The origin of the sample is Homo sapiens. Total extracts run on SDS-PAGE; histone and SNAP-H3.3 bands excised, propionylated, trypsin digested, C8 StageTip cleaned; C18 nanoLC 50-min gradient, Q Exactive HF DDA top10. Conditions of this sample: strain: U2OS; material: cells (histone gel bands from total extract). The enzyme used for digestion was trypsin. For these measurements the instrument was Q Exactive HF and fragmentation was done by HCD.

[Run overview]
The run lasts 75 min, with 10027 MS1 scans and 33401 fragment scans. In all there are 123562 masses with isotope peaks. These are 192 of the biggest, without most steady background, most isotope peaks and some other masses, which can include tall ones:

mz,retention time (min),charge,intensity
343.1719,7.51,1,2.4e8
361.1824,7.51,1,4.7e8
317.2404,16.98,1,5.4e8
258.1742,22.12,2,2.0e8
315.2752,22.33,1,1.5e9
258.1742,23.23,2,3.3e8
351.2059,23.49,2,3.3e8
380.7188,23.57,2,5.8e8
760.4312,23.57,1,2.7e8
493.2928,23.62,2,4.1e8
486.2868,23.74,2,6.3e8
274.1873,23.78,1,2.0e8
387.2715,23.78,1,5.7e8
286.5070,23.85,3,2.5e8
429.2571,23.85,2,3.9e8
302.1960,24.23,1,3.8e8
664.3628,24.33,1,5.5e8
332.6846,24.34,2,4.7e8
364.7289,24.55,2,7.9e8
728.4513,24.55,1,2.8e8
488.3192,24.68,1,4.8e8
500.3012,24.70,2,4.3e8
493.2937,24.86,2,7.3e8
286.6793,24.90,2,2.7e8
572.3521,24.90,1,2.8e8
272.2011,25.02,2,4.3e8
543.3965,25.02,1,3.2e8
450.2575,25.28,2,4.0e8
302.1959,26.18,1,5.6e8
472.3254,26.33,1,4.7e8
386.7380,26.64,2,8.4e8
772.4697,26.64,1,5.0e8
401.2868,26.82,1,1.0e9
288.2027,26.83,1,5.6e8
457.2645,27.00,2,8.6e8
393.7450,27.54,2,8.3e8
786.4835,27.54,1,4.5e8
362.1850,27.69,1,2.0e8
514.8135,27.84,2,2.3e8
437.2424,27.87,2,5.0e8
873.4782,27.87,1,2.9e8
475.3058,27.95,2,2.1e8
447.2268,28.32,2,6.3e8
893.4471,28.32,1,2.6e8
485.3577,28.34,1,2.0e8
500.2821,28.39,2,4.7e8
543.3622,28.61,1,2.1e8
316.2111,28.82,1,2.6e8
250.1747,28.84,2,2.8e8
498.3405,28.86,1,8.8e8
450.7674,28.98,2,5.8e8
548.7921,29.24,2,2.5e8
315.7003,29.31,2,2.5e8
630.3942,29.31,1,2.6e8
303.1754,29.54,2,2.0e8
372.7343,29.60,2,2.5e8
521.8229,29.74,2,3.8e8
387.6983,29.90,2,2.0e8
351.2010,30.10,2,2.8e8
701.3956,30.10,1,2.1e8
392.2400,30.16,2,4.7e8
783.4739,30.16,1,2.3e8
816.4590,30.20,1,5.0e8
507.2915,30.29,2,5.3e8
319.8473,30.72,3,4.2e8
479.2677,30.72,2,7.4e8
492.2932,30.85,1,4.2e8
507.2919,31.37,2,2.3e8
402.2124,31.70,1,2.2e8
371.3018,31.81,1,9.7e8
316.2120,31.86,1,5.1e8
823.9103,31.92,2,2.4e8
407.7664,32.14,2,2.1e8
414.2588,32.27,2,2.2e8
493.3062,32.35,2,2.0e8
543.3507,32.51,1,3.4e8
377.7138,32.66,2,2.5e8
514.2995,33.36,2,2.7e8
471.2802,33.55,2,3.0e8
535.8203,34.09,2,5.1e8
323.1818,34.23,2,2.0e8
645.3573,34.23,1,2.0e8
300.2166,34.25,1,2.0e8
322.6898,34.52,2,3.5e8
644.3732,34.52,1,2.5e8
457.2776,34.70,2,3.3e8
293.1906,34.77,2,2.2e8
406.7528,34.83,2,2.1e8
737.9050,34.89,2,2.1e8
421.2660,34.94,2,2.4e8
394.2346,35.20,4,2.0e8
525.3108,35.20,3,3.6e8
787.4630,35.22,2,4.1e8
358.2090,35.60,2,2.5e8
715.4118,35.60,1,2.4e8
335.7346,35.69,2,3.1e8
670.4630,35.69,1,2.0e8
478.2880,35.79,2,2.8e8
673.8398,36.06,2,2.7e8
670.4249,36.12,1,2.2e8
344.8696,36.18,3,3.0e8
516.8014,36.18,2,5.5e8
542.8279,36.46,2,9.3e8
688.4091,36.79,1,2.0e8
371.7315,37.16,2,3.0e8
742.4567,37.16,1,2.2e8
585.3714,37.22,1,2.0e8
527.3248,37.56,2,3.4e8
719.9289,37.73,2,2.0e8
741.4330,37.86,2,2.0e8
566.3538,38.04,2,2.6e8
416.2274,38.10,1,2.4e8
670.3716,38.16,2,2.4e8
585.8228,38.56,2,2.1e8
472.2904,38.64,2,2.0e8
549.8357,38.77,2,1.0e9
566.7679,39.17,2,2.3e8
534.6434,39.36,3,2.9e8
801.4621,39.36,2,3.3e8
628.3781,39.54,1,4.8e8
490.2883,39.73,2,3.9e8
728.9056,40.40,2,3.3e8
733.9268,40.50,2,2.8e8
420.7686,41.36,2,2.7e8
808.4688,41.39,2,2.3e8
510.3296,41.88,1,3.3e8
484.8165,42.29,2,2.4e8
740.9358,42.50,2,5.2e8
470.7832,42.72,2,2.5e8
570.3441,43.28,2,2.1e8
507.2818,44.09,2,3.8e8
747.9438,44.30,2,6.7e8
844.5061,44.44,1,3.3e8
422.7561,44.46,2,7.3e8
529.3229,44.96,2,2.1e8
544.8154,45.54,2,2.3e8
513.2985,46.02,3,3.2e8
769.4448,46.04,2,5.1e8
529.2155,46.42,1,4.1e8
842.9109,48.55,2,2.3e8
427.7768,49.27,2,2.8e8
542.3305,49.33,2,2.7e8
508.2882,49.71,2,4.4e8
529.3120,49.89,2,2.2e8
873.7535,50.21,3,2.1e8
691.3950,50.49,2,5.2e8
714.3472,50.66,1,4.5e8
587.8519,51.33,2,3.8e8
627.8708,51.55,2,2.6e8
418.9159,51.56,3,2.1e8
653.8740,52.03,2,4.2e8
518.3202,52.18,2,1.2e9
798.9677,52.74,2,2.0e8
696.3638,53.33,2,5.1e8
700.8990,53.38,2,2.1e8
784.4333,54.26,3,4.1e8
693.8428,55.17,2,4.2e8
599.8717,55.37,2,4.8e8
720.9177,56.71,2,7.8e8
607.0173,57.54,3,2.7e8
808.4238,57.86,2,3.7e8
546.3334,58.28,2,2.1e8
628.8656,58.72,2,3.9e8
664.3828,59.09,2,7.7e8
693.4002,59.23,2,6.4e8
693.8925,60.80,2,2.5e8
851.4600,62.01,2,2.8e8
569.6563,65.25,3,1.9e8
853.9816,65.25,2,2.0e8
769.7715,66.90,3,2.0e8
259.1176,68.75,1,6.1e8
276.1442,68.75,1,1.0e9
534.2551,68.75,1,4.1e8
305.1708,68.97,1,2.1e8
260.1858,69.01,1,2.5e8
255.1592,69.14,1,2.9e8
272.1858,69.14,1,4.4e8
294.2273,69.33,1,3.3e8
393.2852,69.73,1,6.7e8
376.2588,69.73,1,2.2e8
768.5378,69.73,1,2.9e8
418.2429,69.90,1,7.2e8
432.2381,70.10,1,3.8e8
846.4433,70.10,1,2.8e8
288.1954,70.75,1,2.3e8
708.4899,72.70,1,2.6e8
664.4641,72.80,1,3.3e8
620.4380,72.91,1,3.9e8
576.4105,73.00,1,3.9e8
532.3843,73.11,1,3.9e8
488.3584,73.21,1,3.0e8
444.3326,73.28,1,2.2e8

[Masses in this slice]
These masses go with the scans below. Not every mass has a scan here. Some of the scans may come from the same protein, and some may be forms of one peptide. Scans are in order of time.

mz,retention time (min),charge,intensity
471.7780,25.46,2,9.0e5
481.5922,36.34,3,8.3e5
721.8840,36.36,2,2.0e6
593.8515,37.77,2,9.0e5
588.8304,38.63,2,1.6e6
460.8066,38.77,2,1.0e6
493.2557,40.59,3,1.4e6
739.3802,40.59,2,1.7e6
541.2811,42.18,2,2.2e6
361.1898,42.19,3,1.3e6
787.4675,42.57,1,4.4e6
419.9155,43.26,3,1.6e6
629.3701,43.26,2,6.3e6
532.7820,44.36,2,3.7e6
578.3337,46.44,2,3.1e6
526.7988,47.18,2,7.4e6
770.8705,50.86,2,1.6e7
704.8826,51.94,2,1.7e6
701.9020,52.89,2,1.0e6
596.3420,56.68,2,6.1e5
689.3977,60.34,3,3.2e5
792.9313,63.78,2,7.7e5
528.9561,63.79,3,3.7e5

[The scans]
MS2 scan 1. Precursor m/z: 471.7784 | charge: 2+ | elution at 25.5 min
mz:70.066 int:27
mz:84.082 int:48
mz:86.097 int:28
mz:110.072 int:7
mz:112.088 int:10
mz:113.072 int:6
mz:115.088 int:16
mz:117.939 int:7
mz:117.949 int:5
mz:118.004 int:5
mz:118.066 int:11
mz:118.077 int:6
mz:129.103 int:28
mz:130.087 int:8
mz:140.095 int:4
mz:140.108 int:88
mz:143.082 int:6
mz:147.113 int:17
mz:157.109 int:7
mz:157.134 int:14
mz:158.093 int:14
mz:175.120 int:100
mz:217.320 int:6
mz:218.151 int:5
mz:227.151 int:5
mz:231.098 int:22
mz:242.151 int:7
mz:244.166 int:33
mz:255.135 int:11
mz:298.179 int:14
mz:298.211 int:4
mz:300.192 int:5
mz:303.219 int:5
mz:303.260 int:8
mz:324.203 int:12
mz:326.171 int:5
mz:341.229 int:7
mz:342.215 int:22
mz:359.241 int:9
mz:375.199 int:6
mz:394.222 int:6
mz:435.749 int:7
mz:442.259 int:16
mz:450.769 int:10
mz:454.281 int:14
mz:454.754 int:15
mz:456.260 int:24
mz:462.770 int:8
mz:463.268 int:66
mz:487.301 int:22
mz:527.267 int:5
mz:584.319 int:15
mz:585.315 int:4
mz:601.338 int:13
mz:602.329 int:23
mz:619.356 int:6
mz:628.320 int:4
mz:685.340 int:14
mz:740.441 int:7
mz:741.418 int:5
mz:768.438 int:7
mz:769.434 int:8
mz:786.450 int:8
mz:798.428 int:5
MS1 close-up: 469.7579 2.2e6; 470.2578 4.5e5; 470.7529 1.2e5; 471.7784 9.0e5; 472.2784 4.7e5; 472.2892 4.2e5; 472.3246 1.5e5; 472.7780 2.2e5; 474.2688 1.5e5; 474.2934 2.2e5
Candidate: VREAQK(prop)R
Match confidence: tentative
Protein: Dynactin subunit 1 (DCTN1, Q14203), if the peptide is right
Ions assigned: immonium R-NH3 (112.088), y1-H2O (157.109), y1-NH3 (158.093), y1 (175.120), y2-H2O (341.229), y2-NH3 (342.215), y2 (359.241), b4 (456.260), precursor-H2O^2 (462.770), precursor-NH3^2 (463.268), y3 (487.301), b5 (584.319), a6 (740.441), b6 (768.438)

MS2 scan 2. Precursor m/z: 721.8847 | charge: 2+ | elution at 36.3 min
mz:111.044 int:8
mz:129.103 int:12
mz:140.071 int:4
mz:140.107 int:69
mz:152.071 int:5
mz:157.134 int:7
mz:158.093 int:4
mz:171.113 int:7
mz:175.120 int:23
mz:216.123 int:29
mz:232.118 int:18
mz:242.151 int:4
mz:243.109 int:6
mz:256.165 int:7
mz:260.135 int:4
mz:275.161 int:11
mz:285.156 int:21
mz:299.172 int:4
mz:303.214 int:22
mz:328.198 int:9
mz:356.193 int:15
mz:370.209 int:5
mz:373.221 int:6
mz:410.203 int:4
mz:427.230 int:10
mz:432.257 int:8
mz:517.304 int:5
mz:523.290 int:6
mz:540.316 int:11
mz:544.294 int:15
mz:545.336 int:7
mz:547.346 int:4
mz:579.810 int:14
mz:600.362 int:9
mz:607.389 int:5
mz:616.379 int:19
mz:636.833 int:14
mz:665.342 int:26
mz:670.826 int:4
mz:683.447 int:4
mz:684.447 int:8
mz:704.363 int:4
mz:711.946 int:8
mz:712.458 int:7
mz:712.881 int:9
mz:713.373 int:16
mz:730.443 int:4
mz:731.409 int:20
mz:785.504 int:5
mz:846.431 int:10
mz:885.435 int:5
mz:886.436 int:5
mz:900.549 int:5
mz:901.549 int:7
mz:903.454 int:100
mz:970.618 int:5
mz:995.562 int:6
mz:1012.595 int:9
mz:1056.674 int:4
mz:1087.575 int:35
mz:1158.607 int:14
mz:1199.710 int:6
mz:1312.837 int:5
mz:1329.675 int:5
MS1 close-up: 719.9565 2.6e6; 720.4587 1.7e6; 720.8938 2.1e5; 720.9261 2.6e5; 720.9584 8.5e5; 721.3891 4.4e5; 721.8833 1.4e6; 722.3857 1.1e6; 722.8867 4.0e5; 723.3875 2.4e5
Candidate: IGNAK(prop)GDDALEKR
Match confidence: fairly confident
Protein: Phosphoserine aminotransferase (PSAT1, Q9Y617)
Ions assigned: y1-NH3 (158.093), b2 (171.113), y1 (175.120), internal K(prop)G (242.151), internal GNA (243.109), internal AK(prop) (256.165), b3 (285.156), b6^2 (299.172), y2 (303.214), a4 (328.198), b4 (356.193), internal NAK(prop) (370.209), internal GNAK(prop) (427.230), y3 (432.257), b5-NH3 (523.290), b5 (540.316), y9^2 (544.294), y4 (545.336), y10^2 (579.810), y5 (616.379), y11^2 (636.833), y12^2 (665.342), precursor-H2O^2 (712.881), precursor-NH3^2 (713.373), y6 (731.409), y7 (846.431), y8-H2O (885.435), y8-NH3 (886.436), y8 (903.454), y9 (1087.575), y10 (1158.607), y12 (1329.675)

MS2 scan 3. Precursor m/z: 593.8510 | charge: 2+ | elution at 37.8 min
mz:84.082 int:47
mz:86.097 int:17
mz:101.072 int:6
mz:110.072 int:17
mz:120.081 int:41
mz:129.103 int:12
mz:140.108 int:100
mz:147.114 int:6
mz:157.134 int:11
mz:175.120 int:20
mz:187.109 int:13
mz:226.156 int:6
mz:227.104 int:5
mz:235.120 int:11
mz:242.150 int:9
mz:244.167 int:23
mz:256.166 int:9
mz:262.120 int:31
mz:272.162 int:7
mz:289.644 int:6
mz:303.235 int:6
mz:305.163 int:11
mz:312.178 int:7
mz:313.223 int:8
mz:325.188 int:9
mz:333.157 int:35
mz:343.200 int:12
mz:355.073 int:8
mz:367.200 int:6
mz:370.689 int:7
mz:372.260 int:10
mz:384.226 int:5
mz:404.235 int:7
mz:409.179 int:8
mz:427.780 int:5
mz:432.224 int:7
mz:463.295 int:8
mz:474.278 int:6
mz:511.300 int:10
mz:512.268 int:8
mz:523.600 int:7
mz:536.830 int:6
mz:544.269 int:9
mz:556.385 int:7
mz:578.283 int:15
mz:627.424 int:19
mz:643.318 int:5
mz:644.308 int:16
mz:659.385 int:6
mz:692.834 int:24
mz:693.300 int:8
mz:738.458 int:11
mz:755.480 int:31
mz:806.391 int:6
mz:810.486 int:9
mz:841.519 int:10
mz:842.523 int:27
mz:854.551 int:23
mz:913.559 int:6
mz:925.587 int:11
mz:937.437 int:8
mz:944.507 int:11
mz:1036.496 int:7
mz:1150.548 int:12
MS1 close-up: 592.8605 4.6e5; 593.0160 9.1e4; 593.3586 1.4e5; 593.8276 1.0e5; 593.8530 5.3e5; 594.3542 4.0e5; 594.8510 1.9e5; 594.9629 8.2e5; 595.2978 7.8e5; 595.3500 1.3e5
Candidate: GGFAVQAK(prop)KPK
Match confidence: fairly confident
Protein: Ribosome biogenesis protein BRX1 homolog (BRIX1, Q8TDN6)
Ions assigned: immonium K-NH3 (84.082), immonium Q (101.072), immonium F (120.081), y1-H2O (129.103), y1 (147.114), y2-H2O (226.156), y2 (244.167), b3 (262.120), a4 (305.163), b4 (333.157), y3 (372.260), internal QAK(prop) (384.226), y7^2 (427.780), b5 (432.224), y8^2 (463.295), y9^2 (536.830), y4 (556.385), y5 (627.424), y6-NH3 (738.458), y6 (755.480), y7 (854.551), y8 (925.587)

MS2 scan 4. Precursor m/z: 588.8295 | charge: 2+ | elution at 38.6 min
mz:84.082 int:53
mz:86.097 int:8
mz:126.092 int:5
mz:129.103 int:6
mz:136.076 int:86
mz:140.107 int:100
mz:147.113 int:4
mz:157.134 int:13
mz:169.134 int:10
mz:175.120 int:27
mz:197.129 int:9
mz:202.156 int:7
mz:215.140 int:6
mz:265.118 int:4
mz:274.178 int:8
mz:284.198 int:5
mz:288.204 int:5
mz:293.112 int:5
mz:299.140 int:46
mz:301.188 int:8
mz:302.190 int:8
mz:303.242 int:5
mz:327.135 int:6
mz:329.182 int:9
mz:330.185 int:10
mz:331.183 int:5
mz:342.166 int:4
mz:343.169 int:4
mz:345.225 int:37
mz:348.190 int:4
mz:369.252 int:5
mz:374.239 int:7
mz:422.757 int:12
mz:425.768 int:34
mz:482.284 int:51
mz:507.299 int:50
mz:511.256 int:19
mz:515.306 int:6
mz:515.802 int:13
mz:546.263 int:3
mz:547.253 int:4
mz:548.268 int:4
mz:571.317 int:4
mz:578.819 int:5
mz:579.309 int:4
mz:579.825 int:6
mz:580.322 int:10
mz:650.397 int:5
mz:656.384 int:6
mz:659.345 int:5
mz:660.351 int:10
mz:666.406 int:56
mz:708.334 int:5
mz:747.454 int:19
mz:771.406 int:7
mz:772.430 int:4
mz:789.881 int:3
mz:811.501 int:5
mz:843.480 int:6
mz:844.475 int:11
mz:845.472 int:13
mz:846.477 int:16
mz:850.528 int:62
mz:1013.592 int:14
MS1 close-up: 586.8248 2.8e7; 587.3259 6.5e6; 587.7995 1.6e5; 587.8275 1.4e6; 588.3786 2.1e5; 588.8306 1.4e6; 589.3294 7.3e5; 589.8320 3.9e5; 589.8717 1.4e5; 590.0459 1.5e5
Candidate: YYK(prop)K(prop)HGIR
Match confidence: fairly confident
Protein: Aconitate hydratase, mitochondrial (ACO2, Q99798)
Ions assigned: immonium L/I (86.097), immonium Y (136.076), y1 (175.120), y2 (288.204), a2 (299.140), b2 (327.135), y3 (345.225), b4^2 (348.190), internal K(prop)K(prop) (369.252), y6^2 (425.768), y4 (482.284), y7^2 (507.299), b3 (511.256), precursor-H2O^2 (579.825), precursor-NH3^2 (580.322), y5 (666.406), y6 (850.528), y7 (1013.592)

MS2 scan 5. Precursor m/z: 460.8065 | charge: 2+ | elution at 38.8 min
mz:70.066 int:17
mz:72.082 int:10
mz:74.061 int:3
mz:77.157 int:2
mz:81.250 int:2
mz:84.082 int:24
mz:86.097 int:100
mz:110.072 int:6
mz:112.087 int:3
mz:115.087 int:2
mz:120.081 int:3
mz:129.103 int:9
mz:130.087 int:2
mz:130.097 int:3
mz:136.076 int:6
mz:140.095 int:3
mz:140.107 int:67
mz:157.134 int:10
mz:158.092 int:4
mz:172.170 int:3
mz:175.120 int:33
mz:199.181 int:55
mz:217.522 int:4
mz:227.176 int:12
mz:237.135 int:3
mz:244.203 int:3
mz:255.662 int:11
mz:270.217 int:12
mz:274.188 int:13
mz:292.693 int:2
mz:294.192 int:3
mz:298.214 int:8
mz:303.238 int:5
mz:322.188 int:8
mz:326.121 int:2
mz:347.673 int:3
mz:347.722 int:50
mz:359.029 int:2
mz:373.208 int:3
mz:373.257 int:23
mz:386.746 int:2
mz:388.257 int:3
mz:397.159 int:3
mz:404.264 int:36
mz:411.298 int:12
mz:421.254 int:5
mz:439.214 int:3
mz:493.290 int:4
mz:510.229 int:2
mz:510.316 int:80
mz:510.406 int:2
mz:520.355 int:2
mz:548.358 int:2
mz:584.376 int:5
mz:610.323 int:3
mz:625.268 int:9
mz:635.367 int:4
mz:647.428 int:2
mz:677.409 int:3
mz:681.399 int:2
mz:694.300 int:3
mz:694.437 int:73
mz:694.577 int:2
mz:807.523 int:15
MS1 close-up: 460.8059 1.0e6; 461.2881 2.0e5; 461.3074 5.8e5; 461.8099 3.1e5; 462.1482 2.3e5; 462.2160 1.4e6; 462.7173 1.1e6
Candidate: LLK(prop)HVVR
Match confidence: fairly confident
Protein: CCR4-NOT transcription complex subunit 9 (CNOT9, Q92600)
Ions assigned: immonium V (72.082), immonium L/I (86.097), immonium H (110.072), immonium R-NH3 (112.087), y1-NH3 (158.092), y1 (175.120), a2 (199.181), b2 (227.176), internal HV (237.135), y4^2 (255.662), internal LK(prop)-CO (270.217), y2 (274.188), internal K(prop)H-CO (294.192), internal LK(prop) (298.214), internal K(prop)H (322.188), y5^2 (347.722), y3 (373.257), y6^2 (404.264), b3 (411.298), internal K(prop)HV (421.254), y4-NH3 (493.290), y4 (510.316), b4 (548.358), b5 (647.428), y5-NH3 (677.409), y5 (694.437), y6 (807.523)

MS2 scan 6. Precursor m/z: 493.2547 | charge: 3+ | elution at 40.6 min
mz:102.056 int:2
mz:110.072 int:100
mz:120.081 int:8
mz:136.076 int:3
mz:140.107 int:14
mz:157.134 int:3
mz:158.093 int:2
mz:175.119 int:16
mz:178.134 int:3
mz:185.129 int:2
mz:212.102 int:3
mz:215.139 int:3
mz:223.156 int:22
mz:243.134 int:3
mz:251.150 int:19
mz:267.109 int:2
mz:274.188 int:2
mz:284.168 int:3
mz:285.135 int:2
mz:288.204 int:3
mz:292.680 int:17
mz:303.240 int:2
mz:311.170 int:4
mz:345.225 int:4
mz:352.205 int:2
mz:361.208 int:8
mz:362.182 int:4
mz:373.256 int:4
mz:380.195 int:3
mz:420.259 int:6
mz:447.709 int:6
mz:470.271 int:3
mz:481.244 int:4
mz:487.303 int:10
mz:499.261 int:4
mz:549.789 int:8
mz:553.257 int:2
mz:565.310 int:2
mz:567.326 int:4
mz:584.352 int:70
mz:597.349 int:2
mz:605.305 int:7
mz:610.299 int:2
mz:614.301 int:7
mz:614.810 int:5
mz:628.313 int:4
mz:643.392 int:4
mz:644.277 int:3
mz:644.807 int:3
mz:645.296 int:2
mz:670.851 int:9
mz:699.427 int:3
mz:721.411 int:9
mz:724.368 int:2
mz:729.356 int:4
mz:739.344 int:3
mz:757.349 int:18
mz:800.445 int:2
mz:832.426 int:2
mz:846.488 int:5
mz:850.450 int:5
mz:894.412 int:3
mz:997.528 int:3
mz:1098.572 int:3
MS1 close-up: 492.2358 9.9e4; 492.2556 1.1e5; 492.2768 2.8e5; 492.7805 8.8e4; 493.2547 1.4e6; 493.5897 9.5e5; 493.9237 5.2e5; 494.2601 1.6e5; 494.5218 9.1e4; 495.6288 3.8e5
Candidate: HLETFEHPNVVR
Match confidence: confident
Protein: Cyclin-dependent kinase 6 (CDK6, Q00534)
Ions assigned: immonium E (102.056), immonium H (110.072), immonium F (120.081), y1-NH3 (158.093), y1 (175.119), internal PN (212.102), internal LE-CO (215.139), a2 (223.156), internal LE (243.134), b2 (251.150), internal EH (267.109), y2 (274.188), y5-NH3^2 (284.168), y5^2 (292.680), internal PNV (311.170), y6^2 (361.208), b3-H2O (362.182), y3 (373.256), b3 (380.195), b7^2 (447.709), y4-NH3 (470.271), b4 (481.244), y4 (487.303), y8^2 (499.261), y9^2 (549.789), b9^2 (553.257), y5-NH3 (567.326), y5 (584.352), y10-H2O^2 (605.305), b5-H2O (610.299), y10^2 (614.301), b5 (628.313), y11^2 (670.851), y6 (721.411), a6 (729.356), b6-H2O (739.344), b6 (757.349), y7 (850.450), b7 (894.412), y8 (997.528), y9 (1098.572)

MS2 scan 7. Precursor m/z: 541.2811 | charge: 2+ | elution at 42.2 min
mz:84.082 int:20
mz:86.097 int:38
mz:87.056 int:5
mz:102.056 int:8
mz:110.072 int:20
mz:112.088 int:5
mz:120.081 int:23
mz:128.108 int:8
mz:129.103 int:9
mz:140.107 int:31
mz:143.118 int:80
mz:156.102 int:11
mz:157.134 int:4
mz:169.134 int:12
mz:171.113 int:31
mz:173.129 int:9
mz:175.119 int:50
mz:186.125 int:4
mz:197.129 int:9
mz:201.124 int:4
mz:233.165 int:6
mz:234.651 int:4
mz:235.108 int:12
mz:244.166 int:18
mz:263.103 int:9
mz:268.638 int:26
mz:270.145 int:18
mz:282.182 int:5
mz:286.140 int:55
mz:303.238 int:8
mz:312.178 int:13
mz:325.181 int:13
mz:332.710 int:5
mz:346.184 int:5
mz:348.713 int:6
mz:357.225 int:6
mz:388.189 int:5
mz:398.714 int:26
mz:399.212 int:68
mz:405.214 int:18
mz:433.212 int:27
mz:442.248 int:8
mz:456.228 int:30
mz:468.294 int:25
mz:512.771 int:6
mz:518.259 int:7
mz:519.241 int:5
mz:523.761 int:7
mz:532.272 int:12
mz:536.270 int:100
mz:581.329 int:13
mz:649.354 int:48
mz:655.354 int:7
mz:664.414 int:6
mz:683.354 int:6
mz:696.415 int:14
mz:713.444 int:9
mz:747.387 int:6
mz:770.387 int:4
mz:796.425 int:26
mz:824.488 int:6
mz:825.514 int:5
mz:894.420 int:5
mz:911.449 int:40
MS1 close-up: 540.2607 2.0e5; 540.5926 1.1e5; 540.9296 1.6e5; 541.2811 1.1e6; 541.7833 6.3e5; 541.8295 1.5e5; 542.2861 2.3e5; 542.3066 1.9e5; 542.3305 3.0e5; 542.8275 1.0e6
Candidate: GLDFLHSHR
Match confidence: confident
Protein: Cyclin-dependent kinase 6 (CDK6, Q00534)
Ions assigned: immonium L/I (86.097), immonium H (110.072), immonium R-NH3 (112.088), immonium F (120.081), a2 (143.118), b2 (171.113), y1 (175.119), internal DF-CO (235.108), internal DF (263.103), y4^2 (268.638), b3 (286.140), y2 (312.178), y5^2 (325.181), y6^2 (398.714), y3 (399.212), a4 (405.214), b4 (433.212), y7^2 (456.228), y8^2 (512.771), y4-H2O (518.259), y4-NH3 (519.241), precursor-H2O^2 (532.272), y4 (536.270), y5 (649.354), a6 (655.354), b6 (683.354), b7 (770.387), y6 (796.425), y7-NH3 (894.420), y7 (911.449)

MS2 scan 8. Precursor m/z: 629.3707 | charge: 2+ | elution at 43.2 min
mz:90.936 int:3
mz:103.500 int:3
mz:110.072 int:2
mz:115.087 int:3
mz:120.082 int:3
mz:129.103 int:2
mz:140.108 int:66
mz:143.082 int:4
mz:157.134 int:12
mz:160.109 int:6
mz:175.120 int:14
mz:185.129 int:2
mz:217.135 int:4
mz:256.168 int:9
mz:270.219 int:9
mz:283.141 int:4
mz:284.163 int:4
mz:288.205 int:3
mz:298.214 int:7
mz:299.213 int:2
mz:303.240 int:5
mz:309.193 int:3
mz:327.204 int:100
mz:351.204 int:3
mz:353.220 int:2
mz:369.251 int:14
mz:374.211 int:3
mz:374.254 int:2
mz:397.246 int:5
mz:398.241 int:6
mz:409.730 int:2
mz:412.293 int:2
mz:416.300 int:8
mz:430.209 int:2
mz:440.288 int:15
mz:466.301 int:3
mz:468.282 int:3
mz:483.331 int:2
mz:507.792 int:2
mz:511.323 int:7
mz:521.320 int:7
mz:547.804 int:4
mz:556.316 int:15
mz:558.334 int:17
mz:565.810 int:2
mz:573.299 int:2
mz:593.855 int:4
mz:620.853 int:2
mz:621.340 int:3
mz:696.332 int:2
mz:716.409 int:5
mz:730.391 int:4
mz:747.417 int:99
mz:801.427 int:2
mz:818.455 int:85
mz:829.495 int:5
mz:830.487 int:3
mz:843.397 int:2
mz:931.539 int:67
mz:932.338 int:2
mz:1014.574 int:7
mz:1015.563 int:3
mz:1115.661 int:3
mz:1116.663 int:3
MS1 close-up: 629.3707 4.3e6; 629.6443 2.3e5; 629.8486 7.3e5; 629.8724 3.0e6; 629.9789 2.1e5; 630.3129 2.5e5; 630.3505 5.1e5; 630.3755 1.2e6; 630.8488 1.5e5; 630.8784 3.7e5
Candidate: AAK(prop)LAPEFAKR
Match confidence: fairly confident
Protein: Peroxiredoxin-6 (PRDX6, P30041)
Ions assigned: a2 (115.087), immonium F (120.082), b2 (143.082), internal LA-CO (157.134), y1 (175.120), internal LA (185.129), b5^2 (256.168), internal K(prop)L-CO (270.219), internal K(prop)L (298.214), b3-H2O (309.193), b3 (327.204), internal AK(prop)L (369.251), y6^2 (374.211), y3 (374.254), y7^2 (409.730), a4 (412.293), b4 (440.288), internal K(prop)LAP (466.301), a5 (483.331), b5 (511.323), y4 (521.320), y9^2 (558.334), y10^2 (593.855), precursor-NH3^2 (620.853), y6-NH3 (730.391), y6 (747.417), y7-NH3 (801.427), y7 (818.455), y8 (931.539), y9 (1115.661), y9 iso1 (1116.663)

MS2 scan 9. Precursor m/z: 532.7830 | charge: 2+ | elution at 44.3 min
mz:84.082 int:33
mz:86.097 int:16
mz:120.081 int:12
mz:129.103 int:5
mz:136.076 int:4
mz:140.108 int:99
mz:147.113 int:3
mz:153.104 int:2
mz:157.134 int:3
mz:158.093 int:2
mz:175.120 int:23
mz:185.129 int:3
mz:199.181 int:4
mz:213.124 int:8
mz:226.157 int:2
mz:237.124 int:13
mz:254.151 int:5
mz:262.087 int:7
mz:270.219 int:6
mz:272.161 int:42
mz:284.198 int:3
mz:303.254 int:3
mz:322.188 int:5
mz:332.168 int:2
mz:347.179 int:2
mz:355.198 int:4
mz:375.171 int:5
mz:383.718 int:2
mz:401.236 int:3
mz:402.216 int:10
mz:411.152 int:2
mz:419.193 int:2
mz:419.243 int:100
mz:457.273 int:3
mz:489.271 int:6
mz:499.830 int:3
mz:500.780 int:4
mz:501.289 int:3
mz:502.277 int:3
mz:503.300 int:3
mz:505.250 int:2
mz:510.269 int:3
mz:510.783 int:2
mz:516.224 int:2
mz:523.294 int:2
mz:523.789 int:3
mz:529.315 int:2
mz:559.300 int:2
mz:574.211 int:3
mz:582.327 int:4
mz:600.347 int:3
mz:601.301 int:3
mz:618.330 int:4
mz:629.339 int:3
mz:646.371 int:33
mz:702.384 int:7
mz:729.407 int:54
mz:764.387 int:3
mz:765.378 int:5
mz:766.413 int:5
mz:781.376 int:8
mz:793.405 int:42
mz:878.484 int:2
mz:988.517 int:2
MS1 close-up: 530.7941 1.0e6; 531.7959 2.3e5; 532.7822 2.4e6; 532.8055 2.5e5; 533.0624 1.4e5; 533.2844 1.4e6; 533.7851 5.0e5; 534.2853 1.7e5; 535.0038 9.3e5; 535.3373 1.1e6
Candidate: SK(prop)M(ox)NIPFR
Match confidence: fairly confident
Protein: Phosphoserine aminotransferase (PSAT1, Q9Y617)
Ions assigned: immonium L/I (86.097), immonium F (120.081), y1-NH3 (158.093), y1 (175.120), b2-H2O (254.151), internal M(ox)N (262.087), b2 (272.161), y2 (322.188), internal K(prop)M(ox) (332.168), b3-CH4SO (355.198), internal M(ox)NI (375.171), y3-NH3 (402.216), b3 (419.193), y3 (419.243), y7^2 (489.271), b5-CH4SO (582.327), y5-NH3 (629.339), y5 (646.371), y6-CH4SO (729.407), y6 (793.405)

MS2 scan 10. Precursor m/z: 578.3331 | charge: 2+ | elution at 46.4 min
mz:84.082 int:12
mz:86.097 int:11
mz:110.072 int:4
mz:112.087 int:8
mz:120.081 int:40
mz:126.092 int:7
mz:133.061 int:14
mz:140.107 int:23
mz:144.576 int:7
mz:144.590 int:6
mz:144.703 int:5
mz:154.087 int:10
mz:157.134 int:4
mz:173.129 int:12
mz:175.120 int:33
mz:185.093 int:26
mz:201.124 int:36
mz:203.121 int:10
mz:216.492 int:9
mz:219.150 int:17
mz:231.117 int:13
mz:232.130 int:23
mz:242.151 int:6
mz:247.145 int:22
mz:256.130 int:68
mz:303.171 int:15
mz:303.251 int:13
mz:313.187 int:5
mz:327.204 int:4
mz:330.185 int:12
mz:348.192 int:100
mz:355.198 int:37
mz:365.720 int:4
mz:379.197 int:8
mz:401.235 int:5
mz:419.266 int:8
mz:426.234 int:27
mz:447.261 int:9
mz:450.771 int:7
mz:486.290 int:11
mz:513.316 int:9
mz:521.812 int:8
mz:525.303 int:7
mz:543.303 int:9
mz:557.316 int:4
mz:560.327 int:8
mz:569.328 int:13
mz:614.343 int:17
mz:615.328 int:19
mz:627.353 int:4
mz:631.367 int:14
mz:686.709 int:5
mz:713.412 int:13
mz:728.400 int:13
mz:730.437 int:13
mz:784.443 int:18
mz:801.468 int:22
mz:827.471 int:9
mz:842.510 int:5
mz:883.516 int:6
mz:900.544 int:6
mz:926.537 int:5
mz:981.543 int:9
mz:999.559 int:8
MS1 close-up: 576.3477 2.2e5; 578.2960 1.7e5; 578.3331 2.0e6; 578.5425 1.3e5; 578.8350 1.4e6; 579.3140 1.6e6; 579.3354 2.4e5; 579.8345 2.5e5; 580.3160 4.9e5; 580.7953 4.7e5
Candidate: (ac)-AAAVAVAAASRR
Match confidence: confident
Protein: Interferon regulatory factor 2-binding protein 2 (IRF2BP2, Q7Z5L9)
Ions assigned: immonium R-NH3 (112.087), y1 (175.120), b2 (185.093), internal AAV (242.151), b3 (256.130), internal AAVA (313.187), a4 (327.204), b4 (355.198), y7^2 (365.720), y8^2 (401.235), b5 (426.234), y9^2 (450.771), y10^2 (486.290), y11^2 (521.812), b6 (525.303), y5-NH3 (543.303), y5 (560.327), precursor-H2O^2 (569.328), y6-NH3 (614.343), y6 (631.367), y7-NH3 (713.412), y7 (730.437), y8-NH3 (784.443), y8 (801.468), y9-NH3 (883.516), y9 (900.544), b11 (981.543)

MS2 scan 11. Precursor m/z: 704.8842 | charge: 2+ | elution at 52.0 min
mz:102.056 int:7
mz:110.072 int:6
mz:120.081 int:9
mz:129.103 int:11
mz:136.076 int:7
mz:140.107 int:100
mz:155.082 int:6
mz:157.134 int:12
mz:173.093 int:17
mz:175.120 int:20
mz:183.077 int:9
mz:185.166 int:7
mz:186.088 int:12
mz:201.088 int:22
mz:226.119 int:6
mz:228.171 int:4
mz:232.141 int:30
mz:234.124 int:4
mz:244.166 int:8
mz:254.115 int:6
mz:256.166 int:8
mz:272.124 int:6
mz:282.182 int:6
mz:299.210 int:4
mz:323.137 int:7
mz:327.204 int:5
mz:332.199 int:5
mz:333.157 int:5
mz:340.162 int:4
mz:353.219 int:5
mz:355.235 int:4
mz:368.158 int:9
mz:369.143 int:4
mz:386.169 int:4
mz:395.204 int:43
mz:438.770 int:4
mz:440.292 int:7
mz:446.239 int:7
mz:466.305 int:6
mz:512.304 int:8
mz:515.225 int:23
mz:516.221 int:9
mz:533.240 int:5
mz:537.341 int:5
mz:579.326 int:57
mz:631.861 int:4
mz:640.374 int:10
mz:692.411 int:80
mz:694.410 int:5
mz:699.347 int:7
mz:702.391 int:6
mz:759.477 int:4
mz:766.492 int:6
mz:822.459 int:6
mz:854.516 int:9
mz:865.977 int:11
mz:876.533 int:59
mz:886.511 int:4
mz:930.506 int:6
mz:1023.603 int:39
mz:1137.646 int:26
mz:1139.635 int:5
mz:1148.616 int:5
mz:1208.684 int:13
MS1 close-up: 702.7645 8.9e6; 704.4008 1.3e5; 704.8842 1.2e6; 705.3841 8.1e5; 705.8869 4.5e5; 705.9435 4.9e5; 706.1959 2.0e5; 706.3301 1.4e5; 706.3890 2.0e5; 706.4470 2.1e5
Candidate: EAANFK(prop)LK(prop)YGR
Match confidence: fairly confident
Protein: Signal recognition particle subunit SRP72 (SRP72, O76094)
Ions assigned: a1 (102.056), immonium F (120.081), immonium Y (136.076), a2 (173.093), y1 (175.120), b2-H2O (183.077), internal AN (186.088), b2 (201.088), y2 (232.141), b3-H2O (254.115), b3 (272.124), internal FK(prop) (332.199), internal ANF (333.157), b4-H2O (368.158), b4-NH3 (369.143), b4 (386.169), y3 (395.204), y6^2 (438.770), internal NFK(prop) (446.239), y7^2 (512.304), b5-H2O (515.225), b5 (533.240), y4 (579.326), y5 (692.411), b6-H2O (699.347), y6 (876.533), y7 (1023.603), y8 (1137.646), y9 (1208.684)

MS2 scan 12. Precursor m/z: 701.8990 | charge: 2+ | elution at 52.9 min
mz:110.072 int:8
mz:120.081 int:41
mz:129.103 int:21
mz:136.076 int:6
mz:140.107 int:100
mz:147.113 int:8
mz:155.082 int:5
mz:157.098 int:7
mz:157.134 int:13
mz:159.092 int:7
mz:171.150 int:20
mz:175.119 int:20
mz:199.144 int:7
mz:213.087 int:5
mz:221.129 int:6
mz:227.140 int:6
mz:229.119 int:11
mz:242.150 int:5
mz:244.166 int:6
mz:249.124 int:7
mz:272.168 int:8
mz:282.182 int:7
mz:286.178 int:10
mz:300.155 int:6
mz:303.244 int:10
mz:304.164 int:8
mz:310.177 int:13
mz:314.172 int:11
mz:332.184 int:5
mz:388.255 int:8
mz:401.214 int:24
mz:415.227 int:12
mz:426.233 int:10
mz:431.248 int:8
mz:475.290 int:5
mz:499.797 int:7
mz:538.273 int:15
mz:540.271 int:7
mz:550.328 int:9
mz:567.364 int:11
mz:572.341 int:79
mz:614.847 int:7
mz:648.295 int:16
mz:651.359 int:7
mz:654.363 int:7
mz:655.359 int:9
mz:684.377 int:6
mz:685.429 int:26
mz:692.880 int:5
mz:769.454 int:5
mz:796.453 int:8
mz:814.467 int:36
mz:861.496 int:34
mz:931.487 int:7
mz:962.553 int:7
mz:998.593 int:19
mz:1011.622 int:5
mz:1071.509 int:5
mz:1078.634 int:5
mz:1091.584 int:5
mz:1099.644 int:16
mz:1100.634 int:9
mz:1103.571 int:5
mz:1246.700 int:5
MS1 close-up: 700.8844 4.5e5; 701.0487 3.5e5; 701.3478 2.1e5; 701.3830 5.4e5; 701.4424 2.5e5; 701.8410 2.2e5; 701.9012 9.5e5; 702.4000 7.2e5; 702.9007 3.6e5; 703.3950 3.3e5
Candidate: GVFTK(prop)ELPSGK(prop)K
Match confidence: fairly confident
Protein: Peroxiredoxin-6 (PRDX6, P30041)
Ions assigned: immonium F (120.081), a2 (129.103), y1 (147.113), b2 (157.098), b3 (304.164), y3 (388.255), internal PSGK(prop) (426.233), y4 (475.290), y8^2 (499.797), y9^2 (550.328), y5 (572.341), y10-H2O^2 (614.847), y6 (685.429), y7-H2O (796.453), y7 (814.467), y8 (998.593), y9 (1099.644), y10 (1246.700)

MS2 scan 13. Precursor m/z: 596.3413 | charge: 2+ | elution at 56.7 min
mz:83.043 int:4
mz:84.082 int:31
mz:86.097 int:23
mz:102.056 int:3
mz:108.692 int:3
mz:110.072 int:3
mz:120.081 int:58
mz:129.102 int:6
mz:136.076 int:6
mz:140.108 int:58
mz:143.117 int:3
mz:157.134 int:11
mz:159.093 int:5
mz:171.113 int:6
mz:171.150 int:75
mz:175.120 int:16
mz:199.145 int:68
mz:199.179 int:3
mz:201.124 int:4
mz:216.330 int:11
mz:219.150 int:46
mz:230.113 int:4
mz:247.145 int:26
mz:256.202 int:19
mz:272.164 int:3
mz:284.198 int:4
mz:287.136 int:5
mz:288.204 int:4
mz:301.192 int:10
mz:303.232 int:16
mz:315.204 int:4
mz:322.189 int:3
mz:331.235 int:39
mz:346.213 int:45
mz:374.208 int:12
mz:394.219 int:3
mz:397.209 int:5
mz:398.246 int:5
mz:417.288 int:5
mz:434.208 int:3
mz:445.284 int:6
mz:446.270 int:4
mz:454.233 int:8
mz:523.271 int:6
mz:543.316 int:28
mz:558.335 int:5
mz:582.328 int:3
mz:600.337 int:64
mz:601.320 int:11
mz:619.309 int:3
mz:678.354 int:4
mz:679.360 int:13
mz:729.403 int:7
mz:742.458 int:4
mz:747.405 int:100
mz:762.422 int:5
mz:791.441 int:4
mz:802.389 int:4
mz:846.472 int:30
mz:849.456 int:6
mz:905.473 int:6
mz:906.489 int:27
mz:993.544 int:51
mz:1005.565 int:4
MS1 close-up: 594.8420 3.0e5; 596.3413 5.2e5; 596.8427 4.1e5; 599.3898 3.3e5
Candidate: VVFVFGPDK(prop)K
Match confidence: fairly confident
Could also be: VVFVFGPDKK(prop) - doubtful
The doubt is over which residue is modified.
Protein: Peroxiredoxin-6 (PRDX6, P30041)
Ions assigned for the leading candidate: immonium K-NH3 (84.082), immonium F (120.081), y1-H2O (129.102), a2 (171.150), b2 (199.145), internal VF-CO (219.150), internal VF (247.145), y2 (331.235), b3 (346.213), y6^2 (374.208), internal PDK(prop) (397.209), a4 (417.288), b4 (445.284), internal GPDK(prop) (454.233), y4 (543.316), y5-H2O (582.328), y5 (600.337), y6-H2O (729.403), y6 (747.405), y7 (846.472), y8 (993.544)

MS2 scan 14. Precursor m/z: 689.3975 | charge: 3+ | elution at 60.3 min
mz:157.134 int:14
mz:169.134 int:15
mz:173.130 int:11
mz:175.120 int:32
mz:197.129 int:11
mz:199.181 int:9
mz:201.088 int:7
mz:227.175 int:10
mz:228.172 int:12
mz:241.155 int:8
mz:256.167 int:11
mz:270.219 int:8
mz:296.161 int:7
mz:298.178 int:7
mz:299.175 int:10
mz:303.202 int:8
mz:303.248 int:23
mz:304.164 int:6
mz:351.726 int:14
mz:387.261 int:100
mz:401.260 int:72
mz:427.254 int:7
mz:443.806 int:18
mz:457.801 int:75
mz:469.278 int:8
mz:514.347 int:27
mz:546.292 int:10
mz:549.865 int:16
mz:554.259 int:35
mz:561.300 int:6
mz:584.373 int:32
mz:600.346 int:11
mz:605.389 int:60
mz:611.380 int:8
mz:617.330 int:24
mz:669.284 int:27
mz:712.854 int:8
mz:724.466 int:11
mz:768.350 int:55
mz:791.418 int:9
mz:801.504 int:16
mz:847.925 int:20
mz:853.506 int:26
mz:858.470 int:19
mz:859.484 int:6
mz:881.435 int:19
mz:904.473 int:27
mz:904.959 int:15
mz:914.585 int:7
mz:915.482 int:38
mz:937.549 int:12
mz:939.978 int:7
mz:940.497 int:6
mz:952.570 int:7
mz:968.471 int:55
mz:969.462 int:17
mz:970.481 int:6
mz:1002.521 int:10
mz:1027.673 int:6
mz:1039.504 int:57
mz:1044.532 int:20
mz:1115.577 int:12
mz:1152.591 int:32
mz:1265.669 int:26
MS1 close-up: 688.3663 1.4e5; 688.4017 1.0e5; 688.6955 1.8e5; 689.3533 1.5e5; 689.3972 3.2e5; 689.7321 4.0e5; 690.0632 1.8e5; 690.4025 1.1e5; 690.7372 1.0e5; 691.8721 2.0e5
Candidate: VVRLHPVILASIVDSYER
Match confidence: confident
Protein: Eukaryotic translation initiation factor 3 subunit F (EIF3F, O00303)
Ions assigned: internal PV-CO (169.134), y1 (175.120), internal PV (197.129), internal IL-CO (199.181), internal IL (227.175), b5^2 (303.202), y2 (304.164), b6^2 (351.726), b7^2 (401.260), b8^2 (457.801), b9^2 (514.347), b10^2 (549.865), y4 (554.259), b11-H2O^2 (584.373), b5 (605.389), y5 (669.284), y6 (768.350), y14-NH3^2 (791.418), b7 (801.504), y7 (881.435), b8 (914.585), y8 (968.471), b9 (1027.673), y9 (1039.504), y10 (1152.591), y11 (1265.669)

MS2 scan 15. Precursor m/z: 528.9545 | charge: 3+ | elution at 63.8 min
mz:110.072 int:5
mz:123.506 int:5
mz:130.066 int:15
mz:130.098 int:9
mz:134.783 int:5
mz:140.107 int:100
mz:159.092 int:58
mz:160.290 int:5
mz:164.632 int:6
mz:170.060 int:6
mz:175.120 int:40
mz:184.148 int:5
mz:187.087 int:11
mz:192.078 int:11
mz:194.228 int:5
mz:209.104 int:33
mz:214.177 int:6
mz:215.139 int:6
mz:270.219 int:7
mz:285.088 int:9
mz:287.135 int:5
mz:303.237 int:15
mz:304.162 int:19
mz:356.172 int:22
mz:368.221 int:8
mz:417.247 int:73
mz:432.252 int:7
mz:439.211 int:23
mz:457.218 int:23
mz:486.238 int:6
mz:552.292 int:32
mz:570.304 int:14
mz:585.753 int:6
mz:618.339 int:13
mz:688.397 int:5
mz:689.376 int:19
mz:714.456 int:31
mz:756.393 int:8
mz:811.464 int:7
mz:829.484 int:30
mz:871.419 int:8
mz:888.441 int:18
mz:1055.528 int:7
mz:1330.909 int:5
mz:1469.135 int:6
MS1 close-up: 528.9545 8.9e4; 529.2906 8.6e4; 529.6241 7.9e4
Candidate: AHFTIWDK(prop)LLER
Match confidence: fairly confident
Protein: Large ribosomal subunit protein mL39 (MRPL39, Q9NYK5)
Ions assigned: immonium H (110.072), immonium W (159.092), y1 (175.120), b2 (209.104), internal TI (215.139), y2-NH3 (287.135), y2 (304.162), b3 (356.172), y3 (417.247), b4-H2O (439.211), b4 (457.218), internal WDK(prop) (486.238), b5-H2O (552.292), b5 (570.304), y5 (714.456), b6 (756.393), y6-H2O (811.464), y6 (829.484), b7 (871.419), b8 (1055.528)

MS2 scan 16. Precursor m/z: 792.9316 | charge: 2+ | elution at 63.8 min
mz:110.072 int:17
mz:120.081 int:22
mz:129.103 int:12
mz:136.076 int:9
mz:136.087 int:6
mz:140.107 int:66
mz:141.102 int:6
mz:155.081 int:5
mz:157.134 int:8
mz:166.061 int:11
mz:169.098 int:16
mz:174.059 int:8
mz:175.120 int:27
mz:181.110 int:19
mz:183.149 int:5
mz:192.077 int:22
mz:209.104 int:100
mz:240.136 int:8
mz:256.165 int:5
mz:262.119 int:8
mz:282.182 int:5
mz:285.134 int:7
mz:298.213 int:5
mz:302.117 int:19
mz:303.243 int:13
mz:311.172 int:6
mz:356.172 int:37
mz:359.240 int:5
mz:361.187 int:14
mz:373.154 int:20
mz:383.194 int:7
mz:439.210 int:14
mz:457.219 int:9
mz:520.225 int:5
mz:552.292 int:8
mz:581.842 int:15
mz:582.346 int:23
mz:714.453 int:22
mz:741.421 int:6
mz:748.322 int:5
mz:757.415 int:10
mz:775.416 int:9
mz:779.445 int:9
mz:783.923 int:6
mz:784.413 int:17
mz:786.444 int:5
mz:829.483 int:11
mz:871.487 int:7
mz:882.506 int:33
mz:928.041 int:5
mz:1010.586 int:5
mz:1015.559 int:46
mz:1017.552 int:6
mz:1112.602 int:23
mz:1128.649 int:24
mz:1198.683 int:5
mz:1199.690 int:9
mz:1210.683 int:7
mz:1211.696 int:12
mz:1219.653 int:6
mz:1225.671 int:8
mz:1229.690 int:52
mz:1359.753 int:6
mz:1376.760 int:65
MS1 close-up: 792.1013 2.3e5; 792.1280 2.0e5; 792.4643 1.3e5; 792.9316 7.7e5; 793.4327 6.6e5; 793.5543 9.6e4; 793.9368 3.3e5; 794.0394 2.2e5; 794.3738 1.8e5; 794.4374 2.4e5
The same neutral mass and time as scan 15, whose b2, b3, b4, y5 and y6 recur. So it is probably the same peptide, although on its own this scan gives no match.
Candidate: not identified

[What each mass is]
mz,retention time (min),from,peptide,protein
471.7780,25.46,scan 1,VREAQK(prop)R (uncertain),"DCTN1, if the peptide is right"
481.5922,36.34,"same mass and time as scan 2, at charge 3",IGNAK(prop)GDDALEKR,PSAT1
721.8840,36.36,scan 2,IGNAK(prop)GDDALEKR,PSAT1
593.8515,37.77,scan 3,GGFAVQAK(prop)KPK,BRIX1
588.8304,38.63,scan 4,YYK(prop)K(prop)HGIR,ACO2
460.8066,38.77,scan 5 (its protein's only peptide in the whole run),LLK(prop)HVVR,CNOT9 (rests on one peptide)
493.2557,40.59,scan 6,HLETFEHPNVVR,CDK6
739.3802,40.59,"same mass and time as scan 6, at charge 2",HLETFEHPNVVR,CDK6
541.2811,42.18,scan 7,GLDFLHSHR,CDK6
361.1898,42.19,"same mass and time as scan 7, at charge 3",GLDFLHSHR,CDK6
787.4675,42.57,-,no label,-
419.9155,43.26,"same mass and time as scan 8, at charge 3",AAK(prop)LAPEFAKR,PRDX6
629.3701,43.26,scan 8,AAK(prop)LAPEFAKR,PRDX6
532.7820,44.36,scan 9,SK(prop)M(ox)NIPFR,PSAT1
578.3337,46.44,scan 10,(ac)-AAAVAVAAASRR,IRF2BP2
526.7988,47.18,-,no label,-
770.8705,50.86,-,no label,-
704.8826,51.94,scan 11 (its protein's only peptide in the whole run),EAANFK(prop)LK(prop)YGR,SRP72 (rests on one peptide)
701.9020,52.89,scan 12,GVFTK(prop)ELPSGK(prop)K,PRDX6
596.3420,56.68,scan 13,VVFVFGPDK(prop)K (site uncertain),PRDX6
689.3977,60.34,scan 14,VVRLHPVILASIVDSYER,EIF3F
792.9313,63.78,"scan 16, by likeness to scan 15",AHFTIWDK(prop)LLER,MRPL39
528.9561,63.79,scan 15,AHFTIWDK(prop)LLER,MRPL39

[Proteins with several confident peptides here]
- Scans 2 and 9: 2 peptides of Phosphoserine aminotransferase (PSAT1, Q9Y617). These scans cover residues 299-319 of its 370 residues.
- Scans 6 and 7: 2 peptides of Cyclin-dependent kinase 6 (CDK6, Q00534). These scans cover residues 67-78 and 132-140 of its 326 residues.
- Scans 8, 12 and 13: 3 peptides of Peroxiredoxin-6 (PRDX6, P30041). These scans cover residues 54-64, 133-142 and 205-216 of its 224 residues.